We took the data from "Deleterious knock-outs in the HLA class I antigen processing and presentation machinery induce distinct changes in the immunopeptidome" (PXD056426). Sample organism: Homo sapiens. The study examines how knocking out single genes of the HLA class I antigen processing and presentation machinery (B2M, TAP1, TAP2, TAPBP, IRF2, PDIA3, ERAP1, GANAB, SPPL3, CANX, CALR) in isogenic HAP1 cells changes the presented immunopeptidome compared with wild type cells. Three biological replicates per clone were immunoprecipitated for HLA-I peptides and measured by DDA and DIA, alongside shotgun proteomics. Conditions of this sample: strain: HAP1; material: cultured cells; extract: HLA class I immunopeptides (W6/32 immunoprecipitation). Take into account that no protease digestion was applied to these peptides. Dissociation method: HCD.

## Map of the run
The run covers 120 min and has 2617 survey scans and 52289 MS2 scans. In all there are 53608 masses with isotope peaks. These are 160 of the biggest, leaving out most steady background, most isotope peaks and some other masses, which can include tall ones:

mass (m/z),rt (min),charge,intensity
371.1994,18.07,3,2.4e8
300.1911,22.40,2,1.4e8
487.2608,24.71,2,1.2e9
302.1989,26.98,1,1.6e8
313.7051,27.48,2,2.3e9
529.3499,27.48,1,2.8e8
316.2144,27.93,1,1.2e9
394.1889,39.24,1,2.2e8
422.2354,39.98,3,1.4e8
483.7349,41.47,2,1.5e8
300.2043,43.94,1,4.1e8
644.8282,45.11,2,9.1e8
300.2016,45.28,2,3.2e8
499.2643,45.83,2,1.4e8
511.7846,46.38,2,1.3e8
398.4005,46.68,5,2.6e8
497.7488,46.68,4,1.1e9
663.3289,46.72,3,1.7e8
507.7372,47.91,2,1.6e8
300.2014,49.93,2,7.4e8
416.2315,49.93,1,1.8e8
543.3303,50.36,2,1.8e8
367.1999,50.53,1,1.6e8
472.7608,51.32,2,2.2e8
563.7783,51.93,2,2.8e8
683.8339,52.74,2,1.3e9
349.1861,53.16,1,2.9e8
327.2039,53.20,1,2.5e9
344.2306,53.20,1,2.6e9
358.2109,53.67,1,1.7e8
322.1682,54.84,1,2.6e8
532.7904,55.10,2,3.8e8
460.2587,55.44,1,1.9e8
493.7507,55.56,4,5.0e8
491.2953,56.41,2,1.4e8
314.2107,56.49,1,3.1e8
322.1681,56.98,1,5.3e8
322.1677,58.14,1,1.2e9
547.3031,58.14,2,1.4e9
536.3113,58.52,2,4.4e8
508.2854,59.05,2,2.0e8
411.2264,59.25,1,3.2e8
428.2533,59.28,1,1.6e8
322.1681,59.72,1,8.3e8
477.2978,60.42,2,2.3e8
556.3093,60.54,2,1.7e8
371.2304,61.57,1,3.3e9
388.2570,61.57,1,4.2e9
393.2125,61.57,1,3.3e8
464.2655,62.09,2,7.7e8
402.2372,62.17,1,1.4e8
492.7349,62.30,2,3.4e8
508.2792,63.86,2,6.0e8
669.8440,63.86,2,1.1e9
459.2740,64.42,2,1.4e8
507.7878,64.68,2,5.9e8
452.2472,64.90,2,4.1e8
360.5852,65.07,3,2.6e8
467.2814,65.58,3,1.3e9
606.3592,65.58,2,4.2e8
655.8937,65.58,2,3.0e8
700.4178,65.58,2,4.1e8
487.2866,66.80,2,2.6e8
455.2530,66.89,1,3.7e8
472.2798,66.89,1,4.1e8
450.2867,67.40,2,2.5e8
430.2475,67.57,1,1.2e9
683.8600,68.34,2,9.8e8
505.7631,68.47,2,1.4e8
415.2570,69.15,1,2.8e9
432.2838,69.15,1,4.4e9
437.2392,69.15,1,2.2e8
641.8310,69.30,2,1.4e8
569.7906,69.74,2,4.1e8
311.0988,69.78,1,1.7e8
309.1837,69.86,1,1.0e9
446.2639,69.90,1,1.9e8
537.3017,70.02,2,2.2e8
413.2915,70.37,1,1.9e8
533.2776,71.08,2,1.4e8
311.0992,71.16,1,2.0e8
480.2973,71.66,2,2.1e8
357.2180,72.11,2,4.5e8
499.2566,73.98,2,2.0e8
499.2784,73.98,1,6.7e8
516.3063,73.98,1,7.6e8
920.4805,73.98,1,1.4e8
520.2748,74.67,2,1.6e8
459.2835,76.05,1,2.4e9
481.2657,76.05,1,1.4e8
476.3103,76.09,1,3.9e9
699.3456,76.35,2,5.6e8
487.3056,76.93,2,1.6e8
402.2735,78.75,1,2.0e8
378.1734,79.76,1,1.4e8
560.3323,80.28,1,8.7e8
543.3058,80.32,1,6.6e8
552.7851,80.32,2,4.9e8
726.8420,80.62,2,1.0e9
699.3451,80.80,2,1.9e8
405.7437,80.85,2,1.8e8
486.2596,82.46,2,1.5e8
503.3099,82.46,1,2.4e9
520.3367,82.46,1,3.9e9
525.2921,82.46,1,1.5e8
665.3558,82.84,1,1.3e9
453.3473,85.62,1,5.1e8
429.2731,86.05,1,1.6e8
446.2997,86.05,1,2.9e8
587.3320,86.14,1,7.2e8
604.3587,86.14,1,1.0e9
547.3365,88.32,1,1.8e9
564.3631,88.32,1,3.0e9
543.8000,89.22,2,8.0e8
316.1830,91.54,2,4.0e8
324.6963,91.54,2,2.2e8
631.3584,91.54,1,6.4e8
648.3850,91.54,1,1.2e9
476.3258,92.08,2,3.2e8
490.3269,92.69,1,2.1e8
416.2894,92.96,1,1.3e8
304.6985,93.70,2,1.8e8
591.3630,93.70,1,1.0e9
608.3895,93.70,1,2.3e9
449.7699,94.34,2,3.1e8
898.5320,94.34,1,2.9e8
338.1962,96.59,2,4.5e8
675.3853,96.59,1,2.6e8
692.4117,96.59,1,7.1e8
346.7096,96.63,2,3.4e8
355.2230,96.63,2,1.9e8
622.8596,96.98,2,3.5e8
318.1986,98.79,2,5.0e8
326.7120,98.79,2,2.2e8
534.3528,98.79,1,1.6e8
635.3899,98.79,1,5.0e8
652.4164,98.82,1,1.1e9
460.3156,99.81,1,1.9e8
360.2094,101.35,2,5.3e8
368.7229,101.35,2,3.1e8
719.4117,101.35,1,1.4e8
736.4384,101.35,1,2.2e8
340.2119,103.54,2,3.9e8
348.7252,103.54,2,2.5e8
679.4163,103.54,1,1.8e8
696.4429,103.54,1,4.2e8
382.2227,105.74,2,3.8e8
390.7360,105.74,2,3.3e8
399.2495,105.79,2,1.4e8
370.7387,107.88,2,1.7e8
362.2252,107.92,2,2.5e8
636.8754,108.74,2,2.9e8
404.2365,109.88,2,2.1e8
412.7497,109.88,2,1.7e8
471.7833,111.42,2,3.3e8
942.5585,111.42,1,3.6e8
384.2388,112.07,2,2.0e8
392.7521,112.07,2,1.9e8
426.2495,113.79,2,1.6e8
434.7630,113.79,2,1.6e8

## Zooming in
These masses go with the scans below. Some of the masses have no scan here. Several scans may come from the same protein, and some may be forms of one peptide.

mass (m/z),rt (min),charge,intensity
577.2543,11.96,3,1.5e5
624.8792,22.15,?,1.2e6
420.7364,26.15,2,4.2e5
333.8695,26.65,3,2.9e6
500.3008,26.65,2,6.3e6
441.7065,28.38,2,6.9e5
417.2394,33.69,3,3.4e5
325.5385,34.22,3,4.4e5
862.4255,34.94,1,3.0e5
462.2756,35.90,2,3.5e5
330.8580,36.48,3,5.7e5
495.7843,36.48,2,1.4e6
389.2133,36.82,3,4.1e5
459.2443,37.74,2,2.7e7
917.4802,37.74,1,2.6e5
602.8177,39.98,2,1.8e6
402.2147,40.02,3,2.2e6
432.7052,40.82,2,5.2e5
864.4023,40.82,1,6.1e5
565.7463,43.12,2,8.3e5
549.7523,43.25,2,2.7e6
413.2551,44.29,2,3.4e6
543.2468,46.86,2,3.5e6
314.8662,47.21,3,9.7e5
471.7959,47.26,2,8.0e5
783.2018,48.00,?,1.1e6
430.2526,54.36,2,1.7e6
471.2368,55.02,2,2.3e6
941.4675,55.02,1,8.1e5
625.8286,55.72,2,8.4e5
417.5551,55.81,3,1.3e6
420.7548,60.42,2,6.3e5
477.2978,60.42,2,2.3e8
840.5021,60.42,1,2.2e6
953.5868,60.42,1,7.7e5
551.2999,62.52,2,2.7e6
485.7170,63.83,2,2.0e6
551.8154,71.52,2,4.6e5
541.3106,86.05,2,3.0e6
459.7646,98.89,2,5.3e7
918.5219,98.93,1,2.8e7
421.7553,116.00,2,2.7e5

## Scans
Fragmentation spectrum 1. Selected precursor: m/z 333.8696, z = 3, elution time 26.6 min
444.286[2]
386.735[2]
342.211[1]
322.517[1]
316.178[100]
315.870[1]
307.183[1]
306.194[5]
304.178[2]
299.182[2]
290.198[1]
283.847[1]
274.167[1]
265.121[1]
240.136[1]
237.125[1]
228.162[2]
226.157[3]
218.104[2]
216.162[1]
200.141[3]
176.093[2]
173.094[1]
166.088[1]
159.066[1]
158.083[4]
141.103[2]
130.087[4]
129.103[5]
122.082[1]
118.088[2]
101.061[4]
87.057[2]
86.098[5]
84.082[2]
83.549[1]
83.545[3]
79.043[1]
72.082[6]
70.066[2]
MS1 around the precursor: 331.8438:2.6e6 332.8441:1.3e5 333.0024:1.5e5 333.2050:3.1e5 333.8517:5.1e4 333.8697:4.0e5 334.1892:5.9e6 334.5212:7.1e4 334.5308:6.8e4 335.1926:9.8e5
Fragment assignments:
- 118.088: y1
- 444.286: y4
- 386.735: y7^2
- 299.182: b3
- 342.211: y6-H2O^2
- 87.057: a1
- 200.141: a2
- 70.066: imm. P
- 72.082: imm. V
- 84.082: imm. K-NH3
- 86.098: imm. L/I
Rank 1: NLAEKPKTV (confidence 90%)
Protein: Proteasome adapter and scaffold protein ECM29 (ECPAS, Q5VYK3)

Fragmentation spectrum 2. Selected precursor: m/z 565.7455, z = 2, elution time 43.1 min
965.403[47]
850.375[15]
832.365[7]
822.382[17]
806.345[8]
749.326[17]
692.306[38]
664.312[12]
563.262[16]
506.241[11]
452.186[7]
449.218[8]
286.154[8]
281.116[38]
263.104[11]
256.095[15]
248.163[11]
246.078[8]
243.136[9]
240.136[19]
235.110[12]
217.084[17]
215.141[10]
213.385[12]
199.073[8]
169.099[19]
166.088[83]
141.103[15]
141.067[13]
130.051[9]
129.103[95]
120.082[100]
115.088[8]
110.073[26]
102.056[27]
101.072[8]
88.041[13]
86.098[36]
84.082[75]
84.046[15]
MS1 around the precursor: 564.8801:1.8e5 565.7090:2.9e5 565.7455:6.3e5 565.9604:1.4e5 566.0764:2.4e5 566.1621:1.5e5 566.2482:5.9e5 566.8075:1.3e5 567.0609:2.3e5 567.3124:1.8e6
Fragment assignments:
- 166.088: y1
- 281.116: y2
- 286.154: b2
- 449.218: b3
- 506.241: b4
- 563.262: b5
- 692.306: b6
- 749.326: b7
- 850.375: b8
- 965.403: b9
- 263.104: y2-H2O
- 832.365: b8-H2O
- 664.312: a6
- 822.382: a8
- 199.073: internal-TD-H2O
- 217.084: internal-TD
- 84.046: imm. E-H2O
- 88.041: imm. D
- 102.056: imm. E
- 120.082: imm. F
Rank 1: REYGGEGTDF (confidence 99%)
Protein: Intraflagellar transport protein 172 homolog (IFT172, Q9UG01)

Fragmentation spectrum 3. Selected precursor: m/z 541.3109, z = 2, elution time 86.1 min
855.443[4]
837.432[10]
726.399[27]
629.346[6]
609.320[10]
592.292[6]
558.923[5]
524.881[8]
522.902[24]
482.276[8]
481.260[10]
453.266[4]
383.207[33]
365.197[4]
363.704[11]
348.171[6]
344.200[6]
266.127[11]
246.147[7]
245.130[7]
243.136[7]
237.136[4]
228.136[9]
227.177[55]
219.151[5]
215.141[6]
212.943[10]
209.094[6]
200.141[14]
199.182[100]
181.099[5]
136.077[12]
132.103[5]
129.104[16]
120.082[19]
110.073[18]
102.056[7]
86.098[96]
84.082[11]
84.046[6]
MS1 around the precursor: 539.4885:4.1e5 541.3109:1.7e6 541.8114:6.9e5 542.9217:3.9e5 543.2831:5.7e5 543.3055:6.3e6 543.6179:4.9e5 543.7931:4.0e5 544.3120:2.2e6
Fragment assignments:
- 246.147: y2
- 383.207: y3
- 482.276: y4
- 629.346: y5
- 726.399: y6
- 363.704: y6^2
- 855.443: y7
- 227.177: b2
- 228.136: y2-H2O
- 365.197: y3-H2O
- 837.432: y7-H2O
- 199.182: a2
- 215.141: internal-LE-CO
- 237.136: internal-VH
- 243.136: internal-LE
- 245.130: internal-PF
- 266.127: internal-HQ
- 344.200: internal-PFV
- 481.260: internal-PFVH
- 609.320: internal-PFVHQ
- 84.046: imm. E-H2O
- 86.098: imm. L/I
- 102.056: imm. E
- 110.073: imm. H
- 120.082: imm. F
Rank 1: LLEPFVHQV (confidence 99%)
Protein: Inositol hexakisphosphate kinase 2 (IP6K2, Q9UHH9)

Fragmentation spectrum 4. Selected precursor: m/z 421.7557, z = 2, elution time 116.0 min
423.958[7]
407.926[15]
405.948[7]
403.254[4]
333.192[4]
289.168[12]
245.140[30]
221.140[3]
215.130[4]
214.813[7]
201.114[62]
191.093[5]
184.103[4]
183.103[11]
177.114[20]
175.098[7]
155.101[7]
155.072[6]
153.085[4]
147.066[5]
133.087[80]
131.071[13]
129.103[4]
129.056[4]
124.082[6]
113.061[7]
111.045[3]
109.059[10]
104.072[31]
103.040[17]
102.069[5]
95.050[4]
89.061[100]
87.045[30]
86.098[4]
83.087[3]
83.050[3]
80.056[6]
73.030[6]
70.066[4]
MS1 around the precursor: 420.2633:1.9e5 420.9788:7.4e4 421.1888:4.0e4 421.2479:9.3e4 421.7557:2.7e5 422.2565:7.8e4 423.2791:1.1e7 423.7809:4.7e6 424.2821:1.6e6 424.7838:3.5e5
Fragment assignments: nothing assigned
Rank 1: unassigned

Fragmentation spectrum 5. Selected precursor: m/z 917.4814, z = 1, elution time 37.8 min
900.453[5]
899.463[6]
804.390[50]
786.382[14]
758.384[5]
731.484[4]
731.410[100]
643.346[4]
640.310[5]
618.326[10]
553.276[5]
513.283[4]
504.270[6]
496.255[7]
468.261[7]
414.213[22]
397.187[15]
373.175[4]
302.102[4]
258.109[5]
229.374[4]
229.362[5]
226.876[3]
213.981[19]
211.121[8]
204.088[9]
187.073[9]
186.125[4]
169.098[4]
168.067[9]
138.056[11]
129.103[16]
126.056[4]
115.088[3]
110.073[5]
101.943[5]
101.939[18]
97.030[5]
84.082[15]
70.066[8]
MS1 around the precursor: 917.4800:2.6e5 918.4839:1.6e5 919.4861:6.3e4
Fragment assignments:
- 504.270: y5
- 731.410: y7
- 187.073: b2
- 258.109: b3
- 414.213: b4
- 513.283: b5
- 786.382: b8
- 643.346: y6-NH3
- 397.187: b4-NH3
- 496.255: b5-NH3
- 553.276: b6-NH3
- 640.310: b7-NH3
- 758.384: a8
- 899.463: p-H2O
- 900.453: p-NH3
- 373.175: internal-VGSE
Rank 1: GEARVGSEL (confidence 99%)
Protein: General transcription factor 3C polypeptide 1 (GTF3C1, Q12789)

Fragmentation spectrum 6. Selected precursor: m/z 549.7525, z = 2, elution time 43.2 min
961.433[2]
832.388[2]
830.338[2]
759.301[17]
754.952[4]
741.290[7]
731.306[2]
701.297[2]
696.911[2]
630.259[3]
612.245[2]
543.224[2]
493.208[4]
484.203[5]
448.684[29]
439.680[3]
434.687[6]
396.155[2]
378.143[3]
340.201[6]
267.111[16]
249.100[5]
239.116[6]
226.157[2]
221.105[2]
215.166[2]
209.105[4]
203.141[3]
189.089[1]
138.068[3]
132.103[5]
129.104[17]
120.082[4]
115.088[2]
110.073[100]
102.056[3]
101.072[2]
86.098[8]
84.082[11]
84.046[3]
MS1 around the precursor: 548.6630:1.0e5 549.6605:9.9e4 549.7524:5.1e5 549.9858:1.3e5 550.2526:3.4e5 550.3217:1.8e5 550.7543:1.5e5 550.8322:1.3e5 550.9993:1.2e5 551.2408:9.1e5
Fragment assignments:
- 132.103: y1
- 203.141: y2
- 340.201: y3
- 832.388: y7
- 961.433: y8
- 267.111: b2
- 396.155: b3
- 543.224: b4
- 630.259: b5
- 759.301: b6
- 448.684: b7^2
- 484.203: b8^2
- 249.100: b2-H2O
- 378.143: b3-H2O
- 612.245: b5-H2O
- 741.290: b6-H2O
- 439.680: b7-H2O^2
- 239.116: a2
- 731.306: a6
- 209.105: internal-HA
- 84.046: imm. E-H2O
- 86.098: imm. L/I
- 102.056: imm. E
- 110.073: imm. H
- 120.082: imm. F
Rank 1: HEEFSEHAL (confidence 99%)
Protein: Exosome complex exonuclease RRP44 (DIS3, Q9Y2L1)

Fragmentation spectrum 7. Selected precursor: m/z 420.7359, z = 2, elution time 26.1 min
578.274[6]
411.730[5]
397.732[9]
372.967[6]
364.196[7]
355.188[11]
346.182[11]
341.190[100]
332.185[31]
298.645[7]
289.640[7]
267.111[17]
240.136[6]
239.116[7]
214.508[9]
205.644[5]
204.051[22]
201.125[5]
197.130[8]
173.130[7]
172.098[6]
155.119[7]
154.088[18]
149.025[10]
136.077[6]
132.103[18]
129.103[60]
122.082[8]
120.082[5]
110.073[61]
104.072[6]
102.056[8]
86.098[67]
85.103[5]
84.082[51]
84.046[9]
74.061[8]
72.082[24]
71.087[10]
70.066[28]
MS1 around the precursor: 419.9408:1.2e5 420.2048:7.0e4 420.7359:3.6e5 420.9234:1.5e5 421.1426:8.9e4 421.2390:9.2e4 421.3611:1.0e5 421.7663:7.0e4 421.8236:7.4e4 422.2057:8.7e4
Fragment assignments:
- 132.103: y1
- 267.111: b2
- 298.645: b6^2
- 355.188: b7^2
- 578.274: b6-H2O
- 289.640: b6-H2O^2
- 346.182: b7-H2O^2
- 239.116: a2
- 411.730: p-H2O^2
- 84.046: imm. E-H2O
- 84.082: imm. K-NH3
- 86.098: imm. L/I
- 102.056: imm. E
- 110.073: imm. H
Rank 1: HEGKGSIL (confidence 80%) or HEKNSLL (confidence 5%)
Protein: Nardilysin (NRDC, O43847), if the peptide is right

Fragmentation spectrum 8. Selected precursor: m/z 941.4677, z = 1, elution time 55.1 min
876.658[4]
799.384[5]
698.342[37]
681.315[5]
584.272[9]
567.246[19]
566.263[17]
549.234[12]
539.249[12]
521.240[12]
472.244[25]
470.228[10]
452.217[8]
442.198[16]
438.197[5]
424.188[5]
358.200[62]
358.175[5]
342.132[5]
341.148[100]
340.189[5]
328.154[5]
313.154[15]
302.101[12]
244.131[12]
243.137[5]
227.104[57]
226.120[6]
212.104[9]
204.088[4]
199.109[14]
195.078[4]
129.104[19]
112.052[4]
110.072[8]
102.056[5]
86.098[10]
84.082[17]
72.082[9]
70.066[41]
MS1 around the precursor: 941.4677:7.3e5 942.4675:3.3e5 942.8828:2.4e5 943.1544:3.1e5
Fragment assignments:
- 358.200: y3
- 472.244: y4
- 698.342: y6
- 799.384: y7
- 244.131: b3
- 470.228: b5
- 584.272: b6
- 243.137: y2-H2O
- 340.189: y3-H2O
- 452.217: b5-H2O
- 566.263: b6-H2O
- 567.246: b6-NH3
- 199.109: internal-TP
- 212.104: internal-NP
- 227.104: internal-PE
- 328.154: internal-TPE
- 341.148: internal-PEN
- 438.197: internal-PENP
- 442.198: internal-TPEN
- 70.066: imm. P
- 86.098: imm. L/I
- 102.056: imm. E
Rank 1: AATPENPEI (confidence 99%)
Protein: c-Myc-binding protein (MYCBP, Q99417)

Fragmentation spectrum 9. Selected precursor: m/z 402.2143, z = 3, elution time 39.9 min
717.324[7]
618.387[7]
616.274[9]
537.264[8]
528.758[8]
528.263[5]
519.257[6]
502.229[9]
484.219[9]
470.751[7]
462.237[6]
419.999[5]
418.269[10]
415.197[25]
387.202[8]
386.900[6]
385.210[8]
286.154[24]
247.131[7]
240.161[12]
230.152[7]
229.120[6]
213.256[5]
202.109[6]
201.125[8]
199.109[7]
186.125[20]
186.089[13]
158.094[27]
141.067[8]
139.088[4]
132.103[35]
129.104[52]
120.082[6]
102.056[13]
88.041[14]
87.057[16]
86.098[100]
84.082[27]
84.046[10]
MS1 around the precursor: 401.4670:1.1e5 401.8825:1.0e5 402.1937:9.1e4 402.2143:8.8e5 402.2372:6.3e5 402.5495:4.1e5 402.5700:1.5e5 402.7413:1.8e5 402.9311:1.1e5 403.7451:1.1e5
Fragment assignments:
- 132.103: y1
- 247.131: y2
- 286.154: b2
- 415.197: b3
- 502.229: b4
- 616.274: b5
- 717.324: b6
- 537.264: b9^2
- 229.120: y2-H2O
- 484.219: b4-H2O
- 470.751: b8-H2O^2
- 528.263: b9-H2O^2
- 528.758: b9-NH3^2
- 387.202: a3
- 230.152: internal-TK
- 84.046: imm. E-H2O
- 84.082: imm. K-NH3
- 86.098: imm. L/I
- 87.057: imm. N
- 88.041: imm. D
- 102.056: imm. E
Rank 1: REESNTKIDL (confidence 99%)
Protein: Vigilin (HDLBP, Q00341)

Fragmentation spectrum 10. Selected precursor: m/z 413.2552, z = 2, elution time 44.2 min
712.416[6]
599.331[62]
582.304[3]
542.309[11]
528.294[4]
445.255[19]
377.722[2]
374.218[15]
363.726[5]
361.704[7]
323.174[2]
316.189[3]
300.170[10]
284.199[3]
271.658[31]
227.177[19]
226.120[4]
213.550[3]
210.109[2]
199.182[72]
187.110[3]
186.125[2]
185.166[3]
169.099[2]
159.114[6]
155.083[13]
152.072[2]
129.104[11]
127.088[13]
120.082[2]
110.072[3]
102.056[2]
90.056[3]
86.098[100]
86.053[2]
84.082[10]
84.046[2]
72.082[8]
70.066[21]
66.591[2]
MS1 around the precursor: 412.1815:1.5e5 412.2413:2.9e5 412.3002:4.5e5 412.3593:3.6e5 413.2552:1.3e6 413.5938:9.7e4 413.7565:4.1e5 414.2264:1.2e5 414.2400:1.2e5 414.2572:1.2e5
Fragment assignments:
- 90.056: y1
- 374.218: y4
- 445.255: y5
- 542.309: y6
- 271.658: y6^2
- 599.331: y7
- 300.170: y7^2
- 712.416: y8
- 227.177: b2
- 284.199: b3
- 582.304: y7-NH3
- 199.182: a2
- 127.088: internal-GP-CO
- 155.083: internal-GP
- 169.099: internal-PA
- 226.120: internal-GPA
- 70.066: imm. P
- 86.098: imm. L/I
Rank 1: LLGPAGARA (confidence 98%)
Protein: Proprotein convertase subtilisin/kexin type 9 (PCSK9, Q8NBP7)

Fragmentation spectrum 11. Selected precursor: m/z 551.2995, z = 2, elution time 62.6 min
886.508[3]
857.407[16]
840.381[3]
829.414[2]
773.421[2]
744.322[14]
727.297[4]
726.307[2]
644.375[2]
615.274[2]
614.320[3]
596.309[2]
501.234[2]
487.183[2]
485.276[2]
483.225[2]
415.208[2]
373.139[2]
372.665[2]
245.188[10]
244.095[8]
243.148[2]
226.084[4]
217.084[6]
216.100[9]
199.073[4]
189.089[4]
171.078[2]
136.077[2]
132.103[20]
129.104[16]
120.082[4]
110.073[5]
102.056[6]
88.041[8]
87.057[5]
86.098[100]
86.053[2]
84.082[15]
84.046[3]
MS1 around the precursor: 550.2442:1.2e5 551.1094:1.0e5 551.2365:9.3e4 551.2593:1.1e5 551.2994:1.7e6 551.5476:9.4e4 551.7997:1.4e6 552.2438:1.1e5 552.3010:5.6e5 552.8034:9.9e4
Fragment assignments:
- 132.103: y1
- 245.188: y2
- 244.095: b2
- 373.139: b3
- 487.183: b4
- 615.274: b5
- 744.322: b6
- 372.665: b6^2
- 857.407: b7
- 485.276: y8-H2O^2
- 226.084: b2-H2O
- 726.307: b6-H2O
- 727.297: b6-NH3
- 840.381: b7-NH3
- 87.057: a1
- 216.100: a2
- 829.414: a7
- 243.148: internal-NK
- 501.234: internal-EENK
- 84.046: imm. E-H2O
- 84.082: imm. K-NH3
- 86.098: imm. L/I
- 102.056: imm. E
Rank 1: NEENKEIIL (confidence 99%)
Protein: Exosome complex exonuclease RRP44 (DIS3, Q9Y2L1)

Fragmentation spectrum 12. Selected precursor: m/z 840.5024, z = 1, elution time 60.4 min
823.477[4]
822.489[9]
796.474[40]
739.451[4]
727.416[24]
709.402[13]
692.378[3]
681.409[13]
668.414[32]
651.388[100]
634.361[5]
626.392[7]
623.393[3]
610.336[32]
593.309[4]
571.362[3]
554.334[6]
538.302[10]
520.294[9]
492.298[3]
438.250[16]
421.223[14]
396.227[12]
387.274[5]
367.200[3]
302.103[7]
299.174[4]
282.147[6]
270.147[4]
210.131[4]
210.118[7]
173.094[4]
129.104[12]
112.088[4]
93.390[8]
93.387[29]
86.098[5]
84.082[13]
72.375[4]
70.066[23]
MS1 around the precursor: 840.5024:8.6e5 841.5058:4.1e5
Fragment assignments:
- 387.274: y3
- 571.362: y5
- 668.414: y6
- 739.451: y7
- 173.094: b2
- 270.147: b3
- 367.200: b4
- 610.336: b6
- 709.402: b7
- 554.334: y5-NH3
- 651.388: y6-NH3
- 593.309: b6-NH3
- 692.378: b7-NH3
- 681.409: a7
- 822.489: p-H2O
- 823.477: p-NH3
- 282.147: internal-PPS
- 438.250: internal-PPSR
- 70.066: imm. P
- 86.098: imm. L/I
- 112.088: imm. R-NH3
Rank 1: TAPPSRVL (confidence 99%)
Protein: Stearoyl-CoA desaturase (SCD, O00767)

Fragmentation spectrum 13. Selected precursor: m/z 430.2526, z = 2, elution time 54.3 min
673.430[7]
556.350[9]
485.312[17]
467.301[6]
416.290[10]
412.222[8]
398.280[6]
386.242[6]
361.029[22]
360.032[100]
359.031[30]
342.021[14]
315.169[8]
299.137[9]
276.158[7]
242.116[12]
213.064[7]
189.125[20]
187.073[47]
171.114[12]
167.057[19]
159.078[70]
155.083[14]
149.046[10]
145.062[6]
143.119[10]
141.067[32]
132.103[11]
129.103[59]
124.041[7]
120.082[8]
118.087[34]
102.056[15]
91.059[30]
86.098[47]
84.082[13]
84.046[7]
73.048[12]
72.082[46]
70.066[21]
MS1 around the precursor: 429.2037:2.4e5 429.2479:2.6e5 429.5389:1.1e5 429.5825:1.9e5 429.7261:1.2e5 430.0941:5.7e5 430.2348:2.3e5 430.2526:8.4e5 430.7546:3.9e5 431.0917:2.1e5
Fragment assignments:
- 118.087: y1
- 189.125: y2
- 416.290: y4
- 673.430: y7
- 187.073: b2
- 171.114: y2-H2O
- 398.280: y4-H2O
- 159.078: a2
- 386.242: internal-SGIK
- 72.082: imm. V
- 84.046: imm. E-H2O
- 84.082: imm. K-NH3
- 86.098: imm. L/I
- 102.056: imm. E
Rank 1: GESGIKVAV (confidence 99%)
Protein: WD repeat-containing protein 82 (WDR82, Q6UXN9)

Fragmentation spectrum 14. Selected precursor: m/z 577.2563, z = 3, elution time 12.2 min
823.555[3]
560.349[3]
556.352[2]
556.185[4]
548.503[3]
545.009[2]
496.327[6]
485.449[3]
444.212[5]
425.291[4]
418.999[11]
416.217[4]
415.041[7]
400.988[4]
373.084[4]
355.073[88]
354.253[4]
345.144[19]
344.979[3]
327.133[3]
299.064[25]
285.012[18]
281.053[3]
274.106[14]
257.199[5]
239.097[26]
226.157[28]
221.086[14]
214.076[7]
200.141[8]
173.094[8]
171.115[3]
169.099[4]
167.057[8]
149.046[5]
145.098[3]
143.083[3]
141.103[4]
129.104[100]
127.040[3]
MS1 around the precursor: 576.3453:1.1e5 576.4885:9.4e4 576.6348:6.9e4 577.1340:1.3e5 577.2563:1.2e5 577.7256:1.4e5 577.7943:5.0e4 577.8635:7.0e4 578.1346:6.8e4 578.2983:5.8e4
Fragment assignments: nothing assigned
Rank 1: none found

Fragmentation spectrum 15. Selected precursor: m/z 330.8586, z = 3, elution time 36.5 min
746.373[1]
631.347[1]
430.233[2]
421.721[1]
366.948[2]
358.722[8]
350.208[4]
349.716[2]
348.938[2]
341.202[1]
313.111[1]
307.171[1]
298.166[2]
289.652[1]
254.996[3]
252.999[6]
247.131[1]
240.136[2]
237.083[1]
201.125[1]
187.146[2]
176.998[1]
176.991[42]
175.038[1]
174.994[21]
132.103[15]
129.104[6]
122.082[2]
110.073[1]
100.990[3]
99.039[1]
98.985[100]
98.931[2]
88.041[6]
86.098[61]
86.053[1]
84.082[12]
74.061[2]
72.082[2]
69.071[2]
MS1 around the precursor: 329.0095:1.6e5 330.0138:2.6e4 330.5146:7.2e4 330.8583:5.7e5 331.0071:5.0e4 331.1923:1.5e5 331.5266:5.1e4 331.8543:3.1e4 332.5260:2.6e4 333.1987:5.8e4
Fragment assignments:
- 132.103: y1
- 247.131: y2
- 631.347: b6
- 430.233: b8^2
- 240.136: b2-H2O
- 307.171: b6-H2O^2
- 421.721: b8-NH3^2
- 74.061: imm. T
- 84.082: imm. K-NH3
- 86.098: imm. L/I
- 88.041: imm. D
Rank 1: KEKGSTLDL (confidence 90%)
Protein: Stearoyl-CoA desaturase (SCD, O00767)

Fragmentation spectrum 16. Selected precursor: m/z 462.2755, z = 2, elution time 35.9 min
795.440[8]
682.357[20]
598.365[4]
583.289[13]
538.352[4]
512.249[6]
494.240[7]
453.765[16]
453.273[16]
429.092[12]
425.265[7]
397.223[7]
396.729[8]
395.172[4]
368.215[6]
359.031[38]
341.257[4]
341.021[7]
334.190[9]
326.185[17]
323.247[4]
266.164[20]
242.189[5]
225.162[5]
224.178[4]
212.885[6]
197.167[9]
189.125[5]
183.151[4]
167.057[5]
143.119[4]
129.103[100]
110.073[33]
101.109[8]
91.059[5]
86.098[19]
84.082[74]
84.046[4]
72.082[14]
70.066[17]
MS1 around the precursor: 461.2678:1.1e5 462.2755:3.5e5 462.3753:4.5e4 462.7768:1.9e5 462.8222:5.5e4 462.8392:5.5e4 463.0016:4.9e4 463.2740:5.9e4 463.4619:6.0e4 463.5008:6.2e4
Fragment assignments:
- 189.125: y2
- 326.185: y3
- 512.249: y5
- 583.289: y6
- 682.357: y7
- 795.440: y8
- 242.189: b2
- 341.257: b3
- 598.365: b6
- 368.215: b7^2
- 396.729: b8^2
- 494.240: y5-H2O
- 224.178: b2-H2O
- 225.162: b2-NH3
- 323.247: b3-H2O
- 101.109: a1
- 453.273: p-H2O^2
- 453.765: p-NH3^2
- 395.172: internal-AGEH
- 72.082: imm. V
- 84.046: imm. E-H2O
- 84.082: imm. K-NH3
- 86.098: imm. L/I
- 110.073: imm. H
Rank 1: KLVAGEHGL (confidence 99%)
Protein: Nardilysin (NRDC, O43847)

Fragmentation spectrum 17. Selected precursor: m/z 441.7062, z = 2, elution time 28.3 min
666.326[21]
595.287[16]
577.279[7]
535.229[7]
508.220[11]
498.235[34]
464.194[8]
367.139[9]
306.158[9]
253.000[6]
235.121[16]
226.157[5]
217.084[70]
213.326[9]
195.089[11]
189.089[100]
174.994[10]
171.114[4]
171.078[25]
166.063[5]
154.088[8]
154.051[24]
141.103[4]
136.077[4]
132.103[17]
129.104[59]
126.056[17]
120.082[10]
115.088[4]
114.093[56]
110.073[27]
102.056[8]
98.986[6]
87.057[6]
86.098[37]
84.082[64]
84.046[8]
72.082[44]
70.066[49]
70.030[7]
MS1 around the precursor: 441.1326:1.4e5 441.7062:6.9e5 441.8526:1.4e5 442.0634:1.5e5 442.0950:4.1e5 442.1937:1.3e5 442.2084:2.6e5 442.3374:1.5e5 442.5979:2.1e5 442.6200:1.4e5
Fragment assignments:
- 132.103: y1
- 498.235: y5
- 595.287: y6
- 666.326: y7
- 217.084: b2
- 114.093: y1-H2O
- 577.279: y6-H2O
- 189.089: a2
- 195.089: internal-HG
- 235.121: internal-PH
- 306.158: internal-APH
- 367.139: internal-HGGD
- 464.194: internal-PHGGD
- 70.066: imm. P
- 84.046: imm. E-H2O
- 86.098: imm. L/I
- 102.056: imm. E
- 110.073: imm. H
Rank 1: SEAPHGGDL (confidence 99%)
Protein: Zinc finger protein 142 (ZNF142, P52746)

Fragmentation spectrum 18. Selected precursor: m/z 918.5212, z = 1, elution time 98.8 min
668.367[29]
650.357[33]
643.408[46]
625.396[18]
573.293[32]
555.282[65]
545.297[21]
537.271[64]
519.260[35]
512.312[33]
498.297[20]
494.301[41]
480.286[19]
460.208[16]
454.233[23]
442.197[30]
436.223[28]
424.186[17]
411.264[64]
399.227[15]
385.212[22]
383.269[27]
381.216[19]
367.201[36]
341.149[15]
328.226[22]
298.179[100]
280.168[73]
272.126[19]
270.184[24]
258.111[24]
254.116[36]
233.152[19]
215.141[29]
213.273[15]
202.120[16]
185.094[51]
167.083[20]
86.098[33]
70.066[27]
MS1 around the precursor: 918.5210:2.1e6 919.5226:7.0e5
Fragment assignments:
- 233.152: y2
- 643.408: y6
- 460.208: b5
- 573.293: b6
- 215.141: y2-H2O
- 328.226: y3-H2O
- 625.396: y6-H2O
- 442.197: b5-H2O
- 555.282: b6-H2O
- 668.367: b7-H2O
- 545.297: a6
- 254.116: internal-SSP-H2O
- 272.126: internal-SSP
- 280.168: internal-PSI-H2O
- 298.179: internal-PSI
- 385.212: internal-SPSI
- 411.264: internal-PSIL
- 512.312: internal-PSILT
- 70.066: imm. P
- 86.098: imm. L/I
Rank 1: TSSPSILTL (confidence 95%)
Protein: BOS complex subunit NOMO1 (NOMO1, Q15155) (or a close relative)

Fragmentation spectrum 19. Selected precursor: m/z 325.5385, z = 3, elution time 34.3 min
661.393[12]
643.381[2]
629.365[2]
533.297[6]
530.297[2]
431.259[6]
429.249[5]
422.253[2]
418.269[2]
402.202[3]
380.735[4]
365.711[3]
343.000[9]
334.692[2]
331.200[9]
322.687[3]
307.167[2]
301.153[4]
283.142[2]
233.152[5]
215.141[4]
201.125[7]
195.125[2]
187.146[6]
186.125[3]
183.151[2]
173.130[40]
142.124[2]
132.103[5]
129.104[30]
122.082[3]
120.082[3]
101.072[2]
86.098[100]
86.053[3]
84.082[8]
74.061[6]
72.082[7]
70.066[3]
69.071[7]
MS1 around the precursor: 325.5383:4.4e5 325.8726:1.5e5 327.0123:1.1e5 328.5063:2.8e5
Fragment assignments:
- 132.103: y1
- 233.152: y2
- 418.269: y4
- 533.297: y5
- 661.393: y6
- 331.200: y6^2
- 380.735: y7^2
- 431.259: y8^2
- 215.141: b2
- 422.253: b8^2
- 201.125: y4-NH3^2
- 643.381: y6-H2O
- 322.687: y6-NH3^2
- 187.146: a2
- 186.125: internal-GK
- 301.153: internal-KDG
- 402.202: internal-DGKT
- 429.249: internal-KDGK
- 72.082: imm. V
- 74.061: imm. T
- 84.082: imm. K-NH3
- 86.098: imm. L/I
Rank 1: ITVKDGKTL (confidence 90%)

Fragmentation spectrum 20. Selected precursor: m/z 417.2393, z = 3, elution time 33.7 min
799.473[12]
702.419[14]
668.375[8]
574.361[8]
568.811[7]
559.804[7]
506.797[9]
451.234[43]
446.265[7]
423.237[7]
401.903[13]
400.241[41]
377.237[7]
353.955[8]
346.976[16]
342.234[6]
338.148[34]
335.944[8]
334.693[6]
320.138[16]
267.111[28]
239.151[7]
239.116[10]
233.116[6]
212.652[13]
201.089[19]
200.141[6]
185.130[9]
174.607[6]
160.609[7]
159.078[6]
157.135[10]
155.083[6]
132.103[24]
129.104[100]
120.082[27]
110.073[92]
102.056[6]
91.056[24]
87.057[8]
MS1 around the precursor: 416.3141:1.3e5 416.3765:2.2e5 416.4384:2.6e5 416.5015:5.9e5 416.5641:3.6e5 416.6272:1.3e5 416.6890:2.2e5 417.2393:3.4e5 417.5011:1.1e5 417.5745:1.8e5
Fragment assignments:
- 132.103: y1
- 446.265: y4
- 574.361: y5
- 702.419: y7
- 799.473: y8
- 400.241: y8^2
- 267.111: b2
- 338.148: b3
- 451.234: b4
- 559.804: b11^2
- 185.130: y2-H2O
- 320.138: b3-H2O
- 239.116: a2
- 423.237: a4
- 155.083: internal-PG
- 200.141: internal-AK
- 201.089: internal-EA
- 102.056: imm. E
- 110.073: imm. H
Rank 1: HEALPGAKKDAL (confidence 99%)
Protein: N-acetylaspartate synthetase (NAT8L, Q8N9F0)

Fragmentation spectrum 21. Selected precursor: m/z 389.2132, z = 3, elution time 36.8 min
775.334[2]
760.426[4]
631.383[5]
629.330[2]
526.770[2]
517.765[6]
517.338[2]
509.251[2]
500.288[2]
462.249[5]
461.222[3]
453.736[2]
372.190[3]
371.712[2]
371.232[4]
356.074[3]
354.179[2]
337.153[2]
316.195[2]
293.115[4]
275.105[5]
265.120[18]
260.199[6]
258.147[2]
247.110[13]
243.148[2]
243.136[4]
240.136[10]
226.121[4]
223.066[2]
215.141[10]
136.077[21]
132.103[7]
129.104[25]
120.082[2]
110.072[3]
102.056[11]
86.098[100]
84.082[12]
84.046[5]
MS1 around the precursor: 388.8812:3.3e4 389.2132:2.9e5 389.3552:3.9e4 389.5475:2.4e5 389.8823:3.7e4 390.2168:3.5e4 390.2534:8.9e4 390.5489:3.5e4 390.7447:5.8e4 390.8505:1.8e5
Fragment assignments:
- 132.103: y1
- 260.199: y2
- 517.338: y4
- 631.383: y5
- 316.195: y5^2
- 760.426: y6
- 462.249: y7^2
- 526.770: y8^2
- 243.136: b2
- 517.765: b8^2
- 371.232: y3-H2O
- 371.712: y6-H2O^2
- 453.736: y7-NH3^2
- 509.251: b8-NH3^2
- 215.141: a2
- 240.136: internal-KE-H2O
- 243.148: internal-NK
- 258.147: internal-KE
- 265.120: internal-EY-CO
- 275.105: internal-EY-H2O
- 293.115: internal-EY
- 354.179: internal-ENK-H2O
- 372.190: internal-ENK
- 500.288: internal-NKEK
- 84.046: imm. E-H2O
- 84.082: imm. K-NH3
- 86.098: imm. L/I
- 102.056: imm. E
- 136.077: imm. Y
Rank 1: IEYENKEKL (confidence 99%)
Protein: Reticulon-4 (RTN4, Q9NQC3)

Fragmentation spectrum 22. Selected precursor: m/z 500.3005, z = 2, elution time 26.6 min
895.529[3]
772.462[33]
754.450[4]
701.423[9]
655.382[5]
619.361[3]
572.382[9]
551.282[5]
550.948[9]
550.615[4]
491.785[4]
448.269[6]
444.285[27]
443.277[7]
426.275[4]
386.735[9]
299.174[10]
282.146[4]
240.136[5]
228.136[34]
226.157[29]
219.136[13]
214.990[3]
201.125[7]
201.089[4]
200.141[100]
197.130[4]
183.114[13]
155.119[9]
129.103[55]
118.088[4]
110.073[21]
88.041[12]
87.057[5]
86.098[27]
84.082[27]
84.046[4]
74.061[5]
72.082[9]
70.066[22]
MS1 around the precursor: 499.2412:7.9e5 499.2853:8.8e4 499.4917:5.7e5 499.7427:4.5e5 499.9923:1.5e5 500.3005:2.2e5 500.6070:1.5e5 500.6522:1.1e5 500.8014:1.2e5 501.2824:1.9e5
Same neutral mass as scan 1, in a different charge state and at about the same time. Recurring here: that scan's b3, y1, y4 and y7^2.
Fragment assignments:
- 118.088: y1
- 219.136: y2
- 444.285: y4
- 572.382: y5
- 701.423: y6
- 772.462: y7
- 386.735: y7^2
- 443.277: y8^2
- 228.136: b2
- 299.174: b3
- 201.125: y2-H2O
- 426.275: y4-H2O
- 754.450: y7-H2O
- 282.146: b3-NH3
- 87.057: a1
- 200.141: a2
- 491.785: p-NH3^2
- 201.089: internal-AE
- 226.157: internal-KP
- 70.066: imm. P
- 72.082: imm. V
- 74.061: imm. T
- 84.046: imm. E-H2O
- 84.082: imm. K-NH3
- 86.098: imm. L/I
Rank 1: NLAEKPKTV (confidence 99%)
Protein: Proteasome adapter and scaffold protein ECM29 (ECPAS, Q5VYK3)

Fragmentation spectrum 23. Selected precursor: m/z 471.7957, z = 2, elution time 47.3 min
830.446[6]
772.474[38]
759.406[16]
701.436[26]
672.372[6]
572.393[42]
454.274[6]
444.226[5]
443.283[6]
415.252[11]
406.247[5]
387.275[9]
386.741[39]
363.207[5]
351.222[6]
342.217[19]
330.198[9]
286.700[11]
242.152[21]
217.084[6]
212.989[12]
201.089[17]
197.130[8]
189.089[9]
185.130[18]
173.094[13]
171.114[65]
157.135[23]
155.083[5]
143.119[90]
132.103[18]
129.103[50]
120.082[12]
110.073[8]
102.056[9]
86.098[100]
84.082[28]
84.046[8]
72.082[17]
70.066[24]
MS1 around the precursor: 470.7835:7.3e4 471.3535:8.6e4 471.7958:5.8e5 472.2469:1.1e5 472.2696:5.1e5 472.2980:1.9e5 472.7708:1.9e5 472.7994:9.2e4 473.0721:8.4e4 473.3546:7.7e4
Fragment assignments:
- 132.103: y1
- 387.275: y3
- 572.393: y5
- 286.700: y5^2
- 701.436: y6
- 351.222: y6^2
- 772.474: y7
- 386.741: y7^2
- 443.283: y8^2
- 171.114: b2
- 242.152: b3
- 406.247: b8^2
- 342.217: y6-H2O^2
- 143.119: a2
- 157.135: internal-LA-CO
- 173.094: internal-AE-CO
- 185.130: internal-LA
- 201.089: internal-AE
- 72.082: imm. V
- 84.046: imm. E-H2O
- 84.082: imm. K-NH3
- 86.098: imm. L/I
- 102.056: imm. E
Rank 1: GLAEGKVRL (confidence 99%)
Protein: Intraflagellar transport protein 172 homolog (IFT172, Q9UG01)

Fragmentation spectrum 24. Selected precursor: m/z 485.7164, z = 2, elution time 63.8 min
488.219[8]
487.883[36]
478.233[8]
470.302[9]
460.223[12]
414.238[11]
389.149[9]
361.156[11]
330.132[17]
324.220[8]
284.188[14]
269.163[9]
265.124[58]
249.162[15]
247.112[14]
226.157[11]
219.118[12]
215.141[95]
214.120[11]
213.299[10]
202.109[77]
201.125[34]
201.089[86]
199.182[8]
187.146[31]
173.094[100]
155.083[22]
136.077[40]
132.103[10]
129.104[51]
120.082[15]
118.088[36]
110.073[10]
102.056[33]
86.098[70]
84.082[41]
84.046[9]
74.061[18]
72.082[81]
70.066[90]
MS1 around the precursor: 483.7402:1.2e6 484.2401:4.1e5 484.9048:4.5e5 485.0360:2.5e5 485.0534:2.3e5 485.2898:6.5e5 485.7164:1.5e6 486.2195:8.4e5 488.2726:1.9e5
Fragment assignments:
- 118.088: y1
- 265.124: y2
- 478.233: y5
- 201.089: b2
- 330.132: b3
- 201.125: y2-CH4SO
- 247.112: y2-H2O
- 414.238: y5-CH4SO
- 173.094: a2
- 214.120: internal-GGV
- 361.156: internal-GGVM(ox)
- 72.082: imm. V
- 84.046: imm. E-H2O
- 102.056: imm. E
- 136.077: imm. Y
Rank 1: AEEYGGVM(ox)V (confidence 99%)
Protein: Vigilin (HDLBP, Q00341)

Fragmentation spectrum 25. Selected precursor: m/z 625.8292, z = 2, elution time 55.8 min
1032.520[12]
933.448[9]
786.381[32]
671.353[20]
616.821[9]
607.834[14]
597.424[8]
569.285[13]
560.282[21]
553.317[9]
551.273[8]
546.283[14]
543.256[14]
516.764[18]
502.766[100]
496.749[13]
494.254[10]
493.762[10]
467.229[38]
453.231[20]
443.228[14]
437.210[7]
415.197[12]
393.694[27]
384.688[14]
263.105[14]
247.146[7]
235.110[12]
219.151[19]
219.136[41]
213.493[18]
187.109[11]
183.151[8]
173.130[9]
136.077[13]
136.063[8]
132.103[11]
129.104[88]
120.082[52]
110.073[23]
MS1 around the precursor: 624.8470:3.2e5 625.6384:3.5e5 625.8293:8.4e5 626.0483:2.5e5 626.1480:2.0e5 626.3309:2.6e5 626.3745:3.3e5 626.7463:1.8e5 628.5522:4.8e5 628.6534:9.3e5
Fragment assignments:
- 132.103: y1
- 219.136: y2
- 415.197: b3
- 543.256: b4
- 671.353: b5
- 786.381: b6
- 393.694: b6^2
- 933.448: b7
- 467.229: b7^2
- 1032.520: b8
- 516.764: b8^2
- 560.282: b9^2
- 384.688: b6-H2O^2
- 551.273: b9-H2O^2
- 616.821: p-H2O^2
- 187.109: internal-VS
- 219.151: internal-FV-CO
- 235.110: internal-DF-CO
- 247.146: internal-FV
- 263.105: internal-DF
- 120.082: imm. F
Rank 1: REEQKDFVSL (confidence 99%)
Protein: Serine palmitoyltransferase 2 (SPTLC2, O15270)

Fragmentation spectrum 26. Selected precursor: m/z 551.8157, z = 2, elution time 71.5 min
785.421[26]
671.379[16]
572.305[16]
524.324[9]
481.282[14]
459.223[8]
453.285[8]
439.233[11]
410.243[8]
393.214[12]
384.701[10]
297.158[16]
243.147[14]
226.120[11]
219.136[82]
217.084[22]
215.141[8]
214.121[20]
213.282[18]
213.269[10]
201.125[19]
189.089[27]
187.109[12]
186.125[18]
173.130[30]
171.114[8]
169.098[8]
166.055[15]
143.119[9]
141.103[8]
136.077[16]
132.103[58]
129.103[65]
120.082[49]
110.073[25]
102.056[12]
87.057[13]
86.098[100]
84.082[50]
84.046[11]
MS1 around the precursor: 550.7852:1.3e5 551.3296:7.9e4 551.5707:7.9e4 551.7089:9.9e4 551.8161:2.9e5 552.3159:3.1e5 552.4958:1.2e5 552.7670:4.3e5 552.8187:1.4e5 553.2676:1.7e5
Fragment assignments:
- 132.103: y1
- 219.136: y2
- 217.084: b2
- 459.223: b4
- 572.305: b5
- 671.379: b6
- 785.421: b7
- 393.214: b7^2
- 201.125: y2-H2O
- 384.701: b7-NH3^2
- 189.089: a2
- 169.098: internal-VS-H2O
- 186.125: internal-VN-CO
- 187.109: internal-VS
- 214.121: internal-VN
- 243.147: internal-NK
- 84.046: imm. E-H2O
- 84.082: imm. K-NH3
- 86.098: imm. L/I
- 87.057: imm. N
- 102.056: imm. E
Rank 1: SENKIVNVSL (confidence 99%)
Protein: Pleckstrin homology domain-containing family A member 5 (PLEKHA5, Q9HAU0)

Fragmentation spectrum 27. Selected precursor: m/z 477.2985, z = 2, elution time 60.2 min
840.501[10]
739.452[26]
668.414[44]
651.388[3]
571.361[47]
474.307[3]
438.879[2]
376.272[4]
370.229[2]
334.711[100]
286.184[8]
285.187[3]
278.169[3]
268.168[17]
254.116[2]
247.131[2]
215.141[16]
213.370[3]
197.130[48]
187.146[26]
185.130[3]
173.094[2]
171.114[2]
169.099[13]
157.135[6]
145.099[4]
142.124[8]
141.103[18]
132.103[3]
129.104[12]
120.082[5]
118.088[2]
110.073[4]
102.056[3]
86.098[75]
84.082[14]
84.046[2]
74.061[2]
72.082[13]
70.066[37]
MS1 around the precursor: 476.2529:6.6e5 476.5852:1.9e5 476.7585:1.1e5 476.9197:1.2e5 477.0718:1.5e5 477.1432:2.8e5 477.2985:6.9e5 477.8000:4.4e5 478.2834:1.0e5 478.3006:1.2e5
Against scan 12, this peptide measures about 113.09 Da heavier. Recurring here: scan 12's y5, y6 and y7.
Fragment assignments:
- 132.103: y1
- 474.307: y4
- 571.361: y5
- 668.414: y6
- 334.711: y6^2
- 739.452: y7
- 370.229: y7^2
- 840.501: y8
- 215.141: b2
- 651.388: y6-NH3
- 197.130: b2-H2O
- 268.168: b3-H2O
- 187.146: a2
- 141.103: internal-AP-CO
- 145.099: internal-TA-CO
- 169.099: internal-AP
- 173.094: internal-TA
- 70.066: imm. P
- 72.082: imm. V
- 74.061: imm. T
- 86.098: imm. L/I
Rank 1: ITAPPSRVL (confidence 99%)
Protein: Stearoyl-CoA desaturase (SCD, O00767)

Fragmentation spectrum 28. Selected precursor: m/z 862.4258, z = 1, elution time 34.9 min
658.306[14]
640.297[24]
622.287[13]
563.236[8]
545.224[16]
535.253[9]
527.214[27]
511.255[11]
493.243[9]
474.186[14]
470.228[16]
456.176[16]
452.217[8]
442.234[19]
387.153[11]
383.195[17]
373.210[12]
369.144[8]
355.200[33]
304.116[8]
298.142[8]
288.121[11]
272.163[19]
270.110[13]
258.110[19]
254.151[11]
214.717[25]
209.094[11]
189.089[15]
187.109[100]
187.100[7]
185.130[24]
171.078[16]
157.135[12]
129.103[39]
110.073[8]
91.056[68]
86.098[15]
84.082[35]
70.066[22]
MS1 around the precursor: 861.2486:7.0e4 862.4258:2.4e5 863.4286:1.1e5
Fragment assignments:
- 187.109: y2
- 185.130: b2
- 272.163: b3
- 373.210: b4
- 298.142: y3-H2O
- 355.200: b4-H2O
- 442.234: b5-H2O
- 658.306: b7-H2O
- 157.135: a2
- 304.116: internal-SSE
- 70.066: imm. P
- 86.098: imm. L/I
Rank 1: ALSTSSEPA (confidence 99%)
Protein: Large ribosomal subunit protein uL18m (MRPL18, Q9H0U6)

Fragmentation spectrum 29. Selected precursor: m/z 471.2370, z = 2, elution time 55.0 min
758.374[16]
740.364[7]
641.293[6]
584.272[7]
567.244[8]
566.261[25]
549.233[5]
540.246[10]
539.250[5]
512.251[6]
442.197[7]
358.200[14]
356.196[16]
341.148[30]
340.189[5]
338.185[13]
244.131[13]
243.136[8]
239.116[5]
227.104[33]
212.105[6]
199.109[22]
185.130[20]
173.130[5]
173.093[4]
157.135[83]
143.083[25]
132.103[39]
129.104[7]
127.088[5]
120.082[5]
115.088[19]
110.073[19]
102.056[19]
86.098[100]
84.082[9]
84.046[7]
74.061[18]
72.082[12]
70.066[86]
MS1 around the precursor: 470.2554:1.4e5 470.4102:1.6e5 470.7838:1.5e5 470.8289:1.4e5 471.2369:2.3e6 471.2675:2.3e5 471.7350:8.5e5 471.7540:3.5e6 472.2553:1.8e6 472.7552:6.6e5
Same neutral mass as scan 8, in a different charge state and at about the same time. The peaks in common include that scan's b3, b6 and y3.
Fragment assignments:
- 132.103: y1
- 358.200: y3
- 143.083: b2
- 244.131: b3
- 584.272: b6
- 243.136: y2-H2O
- 340.189: y3-H2O
- 566.261: b6-H2O
- 567.244: b6-NH3
- 115.088: a2
- 173.093: internal-AT
- 199.109: internal-TP
- 212.105: internal-NP
- 227.104: internal-PE
- 341.148: internal-PEN
- 442.197: internal-TPEN
- 70.066: imm. P
- 74.061: imm. T
- 84.046: imm. E-H2O
- 86.098: imm. L/I
- 102.056: imm. E
Rank 1: AATPENPEI (confidence 99%)
Protein: c-Myc-binding protein (MYCBP, Q99417)

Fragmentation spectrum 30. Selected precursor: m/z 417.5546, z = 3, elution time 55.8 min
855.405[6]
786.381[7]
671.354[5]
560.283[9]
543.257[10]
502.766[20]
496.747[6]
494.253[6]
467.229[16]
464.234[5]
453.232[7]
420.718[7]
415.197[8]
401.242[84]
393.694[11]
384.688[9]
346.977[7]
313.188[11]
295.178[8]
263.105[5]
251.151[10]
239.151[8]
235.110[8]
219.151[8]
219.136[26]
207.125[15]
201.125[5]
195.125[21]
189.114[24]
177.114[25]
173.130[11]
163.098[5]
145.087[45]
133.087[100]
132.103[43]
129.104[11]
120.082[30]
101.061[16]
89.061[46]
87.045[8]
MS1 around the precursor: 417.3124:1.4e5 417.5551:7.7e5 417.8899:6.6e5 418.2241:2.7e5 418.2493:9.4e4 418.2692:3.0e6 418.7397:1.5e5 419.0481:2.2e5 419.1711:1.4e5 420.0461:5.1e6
Same neutral mass as scan 25, in a different charge state and at about the same time. The peaks in common include that scan's b4, b5, b6, b6^2, b7^2, b9^2, y1 and y2.
Fragment assignments:
- 132.103: y1
- 219.136: y2
- 415.197: b3
- 543.257: b4
- 671.354: b5
- 786.381: b6
- 393.694: b6^2
- 467.229: b7^2
- 560.283: b9^2
- 201.125: y2-H2O
- 384.688: b6-H2O^2
- 120.082: imm. F
Rank 1: REEQKDFVSL (confidence 99%)
Protein: Serine palmitoyltransferase 2 (SPTLC2, O15270)

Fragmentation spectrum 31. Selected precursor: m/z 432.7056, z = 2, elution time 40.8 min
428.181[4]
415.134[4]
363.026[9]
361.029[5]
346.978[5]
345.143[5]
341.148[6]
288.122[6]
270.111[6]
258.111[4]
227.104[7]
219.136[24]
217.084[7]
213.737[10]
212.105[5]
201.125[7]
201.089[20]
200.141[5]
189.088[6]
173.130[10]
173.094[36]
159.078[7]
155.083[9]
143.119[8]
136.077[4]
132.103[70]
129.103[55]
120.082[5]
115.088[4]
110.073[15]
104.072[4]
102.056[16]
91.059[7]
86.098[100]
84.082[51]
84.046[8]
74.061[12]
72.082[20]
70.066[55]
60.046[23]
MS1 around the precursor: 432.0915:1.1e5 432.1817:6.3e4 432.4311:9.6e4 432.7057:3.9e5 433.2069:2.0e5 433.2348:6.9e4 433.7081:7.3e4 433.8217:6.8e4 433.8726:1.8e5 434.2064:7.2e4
Fragment assignments:
- 132.103: y1
- 219.136: y2
- 201.089: b2
- 258.111: b3
- 201.125: y2-H2O
- 341.148: b4-H2O
- 173.094: a2
- 159.078: internal-GT
- 189.088: internal-TS
- 217.084: internal-DT
- 270.111: internal-EGT-H2O
- 288.122: internal-EGT
- 345.143: internal-GTAD
- 60.046: imm. S
- 74.061: imm. T
- 84.046: imm. E-H2O
- 86.098: imm. L/I
- 102.056: imm. E
Rank 1: AEGTADTSL (confidence 99%)
Protein: F-box only protein 46 (FBXO46, Q6PJ61)

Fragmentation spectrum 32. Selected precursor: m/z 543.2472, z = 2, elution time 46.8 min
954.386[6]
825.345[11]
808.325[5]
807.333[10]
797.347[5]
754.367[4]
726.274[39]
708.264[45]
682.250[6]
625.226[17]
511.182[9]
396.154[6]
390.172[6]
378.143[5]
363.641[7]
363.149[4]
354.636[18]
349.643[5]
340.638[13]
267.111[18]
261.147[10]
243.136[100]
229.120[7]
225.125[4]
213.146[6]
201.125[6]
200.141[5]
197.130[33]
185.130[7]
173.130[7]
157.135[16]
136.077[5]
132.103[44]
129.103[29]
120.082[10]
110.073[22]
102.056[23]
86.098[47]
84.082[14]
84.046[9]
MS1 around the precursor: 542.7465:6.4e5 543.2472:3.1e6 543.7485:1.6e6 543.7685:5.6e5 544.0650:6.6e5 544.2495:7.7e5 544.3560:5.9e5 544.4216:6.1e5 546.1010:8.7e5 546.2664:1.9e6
Fragment assignments:
- 132.103: y1
- 261.147: y2
- 267.111: b2
- 396.154: b3
- 511.182: b4
- 625.226: b5
- 726.274: b6
- 363.641: b6^2
- 825.345: b7
- 954.386: b8
- 243.136: y2-H2O
- 378.143: b3-H2O
- 708.264: b6-H2O
- 354.636: b6-H2O^2
- 807.333: b7-H2O
- 808.325: b7-NH3
- 797.347: a7
- 173.130: internal-TV-CO
- 201.125: internal-TV
- 229.120: internal-VE
- 84.046: imm. E-H2O
- 86.098: imm. L/I
- 102.056: imm. E
- 110.073: imm. H
Rank 1: HEEDNTVEL (confidence 99%)
Protein: N-acetylaspartate synthetase (NAT8L, Q8N9F0)

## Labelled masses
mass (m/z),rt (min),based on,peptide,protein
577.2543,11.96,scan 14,unknown,-
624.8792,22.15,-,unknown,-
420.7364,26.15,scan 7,HEGKGSIL (uncertain),"NRDC, if the peptide is right"
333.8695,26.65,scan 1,NLAEKPKTV,ECPAS
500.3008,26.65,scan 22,NLAEKPKTV,ECPAS
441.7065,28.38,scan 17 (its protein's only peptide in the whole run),SEAPHGGDL,ZNF142 (rests on one peptide)
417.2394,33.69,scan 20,HEALPGAKKDAL,NAT8L
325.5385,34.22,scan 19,ITVKDGKTL,-
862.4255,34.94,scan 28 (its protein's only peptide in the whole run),ALSTSSEPA,MRPL18 (rests on one peptide)
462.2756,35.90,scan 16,KLVAGEHGL,NRDC
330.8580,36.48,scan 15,KEKGSTLDL,SCD
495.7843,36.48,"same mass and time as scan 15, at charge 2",KEKGSTLDL,SCD
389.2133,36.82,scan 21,IEYENKEKL,RTN4
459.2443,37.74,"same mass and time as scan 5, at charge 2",GEARVGSEL,GTF3C1
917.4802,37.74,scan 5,GEARVGSEL,GTF3C1
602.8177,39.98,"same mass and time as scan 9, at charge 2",REESNTKIDL,HDLBP
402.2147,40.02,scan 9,REESNTKIDL,HDLBP
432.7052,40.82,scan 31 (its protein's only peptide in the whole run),AEGTADTSL,FBXO46 (rests on one peptide)
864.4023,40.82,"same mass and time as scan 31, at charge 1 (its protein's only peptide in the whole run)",AEGTADTSL,FBXO46 (rests on one peptide)
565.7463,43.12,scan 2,REYGGEGTDF,IFT172
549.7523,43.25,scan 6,HEEFSEHAL,DIS3
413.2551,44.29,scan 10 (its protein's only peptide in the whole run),LLGPAGARA,PCSK9 (rests on one peptide)
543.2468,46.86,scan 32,HEEDNTVEL,NAT8L
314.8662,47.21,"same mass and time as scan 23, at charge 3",GLAEGKVRL,IFT172
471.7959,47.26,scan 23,GLAEGKVRL,IFT172
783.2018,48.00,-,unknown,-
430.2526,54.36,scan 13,GESGIKVAV,WDR82
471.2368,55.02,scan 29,AATPENPEI,MYCBP
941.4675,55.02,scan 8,AATPENPEI,MYCBP
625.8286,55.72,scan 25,REEQKDFVSL,SPTLC2
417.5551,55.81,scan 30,REEQKDFVSL,SPTLC2
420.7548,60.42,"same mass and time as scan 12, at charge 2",TAPPSRVL,SCD
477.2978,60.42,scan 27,ITAPPSRVL,SCD
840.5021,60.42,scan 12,TAPPSRVL,SCD
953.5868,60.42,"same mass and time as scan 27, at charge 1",ITAPPSRVL,SCD
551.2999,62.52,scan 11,NEENKEIIL,DIS3
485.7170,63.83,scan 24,AEEYGGVM(ox)V,HDLBP
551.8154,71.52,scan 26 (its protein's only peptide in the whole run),SENKIVNVSL,PLEKHA5 (rests on one peptide)
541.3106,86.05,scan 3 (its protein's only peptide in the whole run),LLEPFVHQV,IP6K2 (rests on one peptide)
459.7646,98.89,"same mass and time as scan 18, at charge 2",TSSPSILTL,NOMO1 (or a close relative)
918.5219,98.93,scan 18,TSSPSILTL,NOMO1 (or a close relative)
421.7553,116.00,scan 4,unknown,-

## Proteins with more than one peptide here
- Scans 2 and 23: 2 peptides of Intraflagellar transport protein 172 homolog (IFT172, Q9UG01). These scans cover residues 129-137 and 672-681 of its 1749 residues.
- Scans 6 and 11: 2 peptides of Exosome complex exonuclease RRP44 (DIS3, Q9Y2L1). These scans cover residues 269-277 and 679-687 of its 958 residues.
- Scans 9 and 24: 2 peptides of Vigilin (HDLBP, Q00341). These scans cover residues 608-617 and 827-835 of its 1268 residues.
- Scans 12, 15 and 27: 3 peptides of Stearoyl-CoA desaturase (SCD, O00767). These scans cover residues 20-28 and 194-202 of its 359 residues.
- Scans 20 and 32: 2 peptides of N-acetylaspartate synthetase (NAT8L, Q8N9F0). These scans cover residues 20-31 and 202-210 of its 302 residues.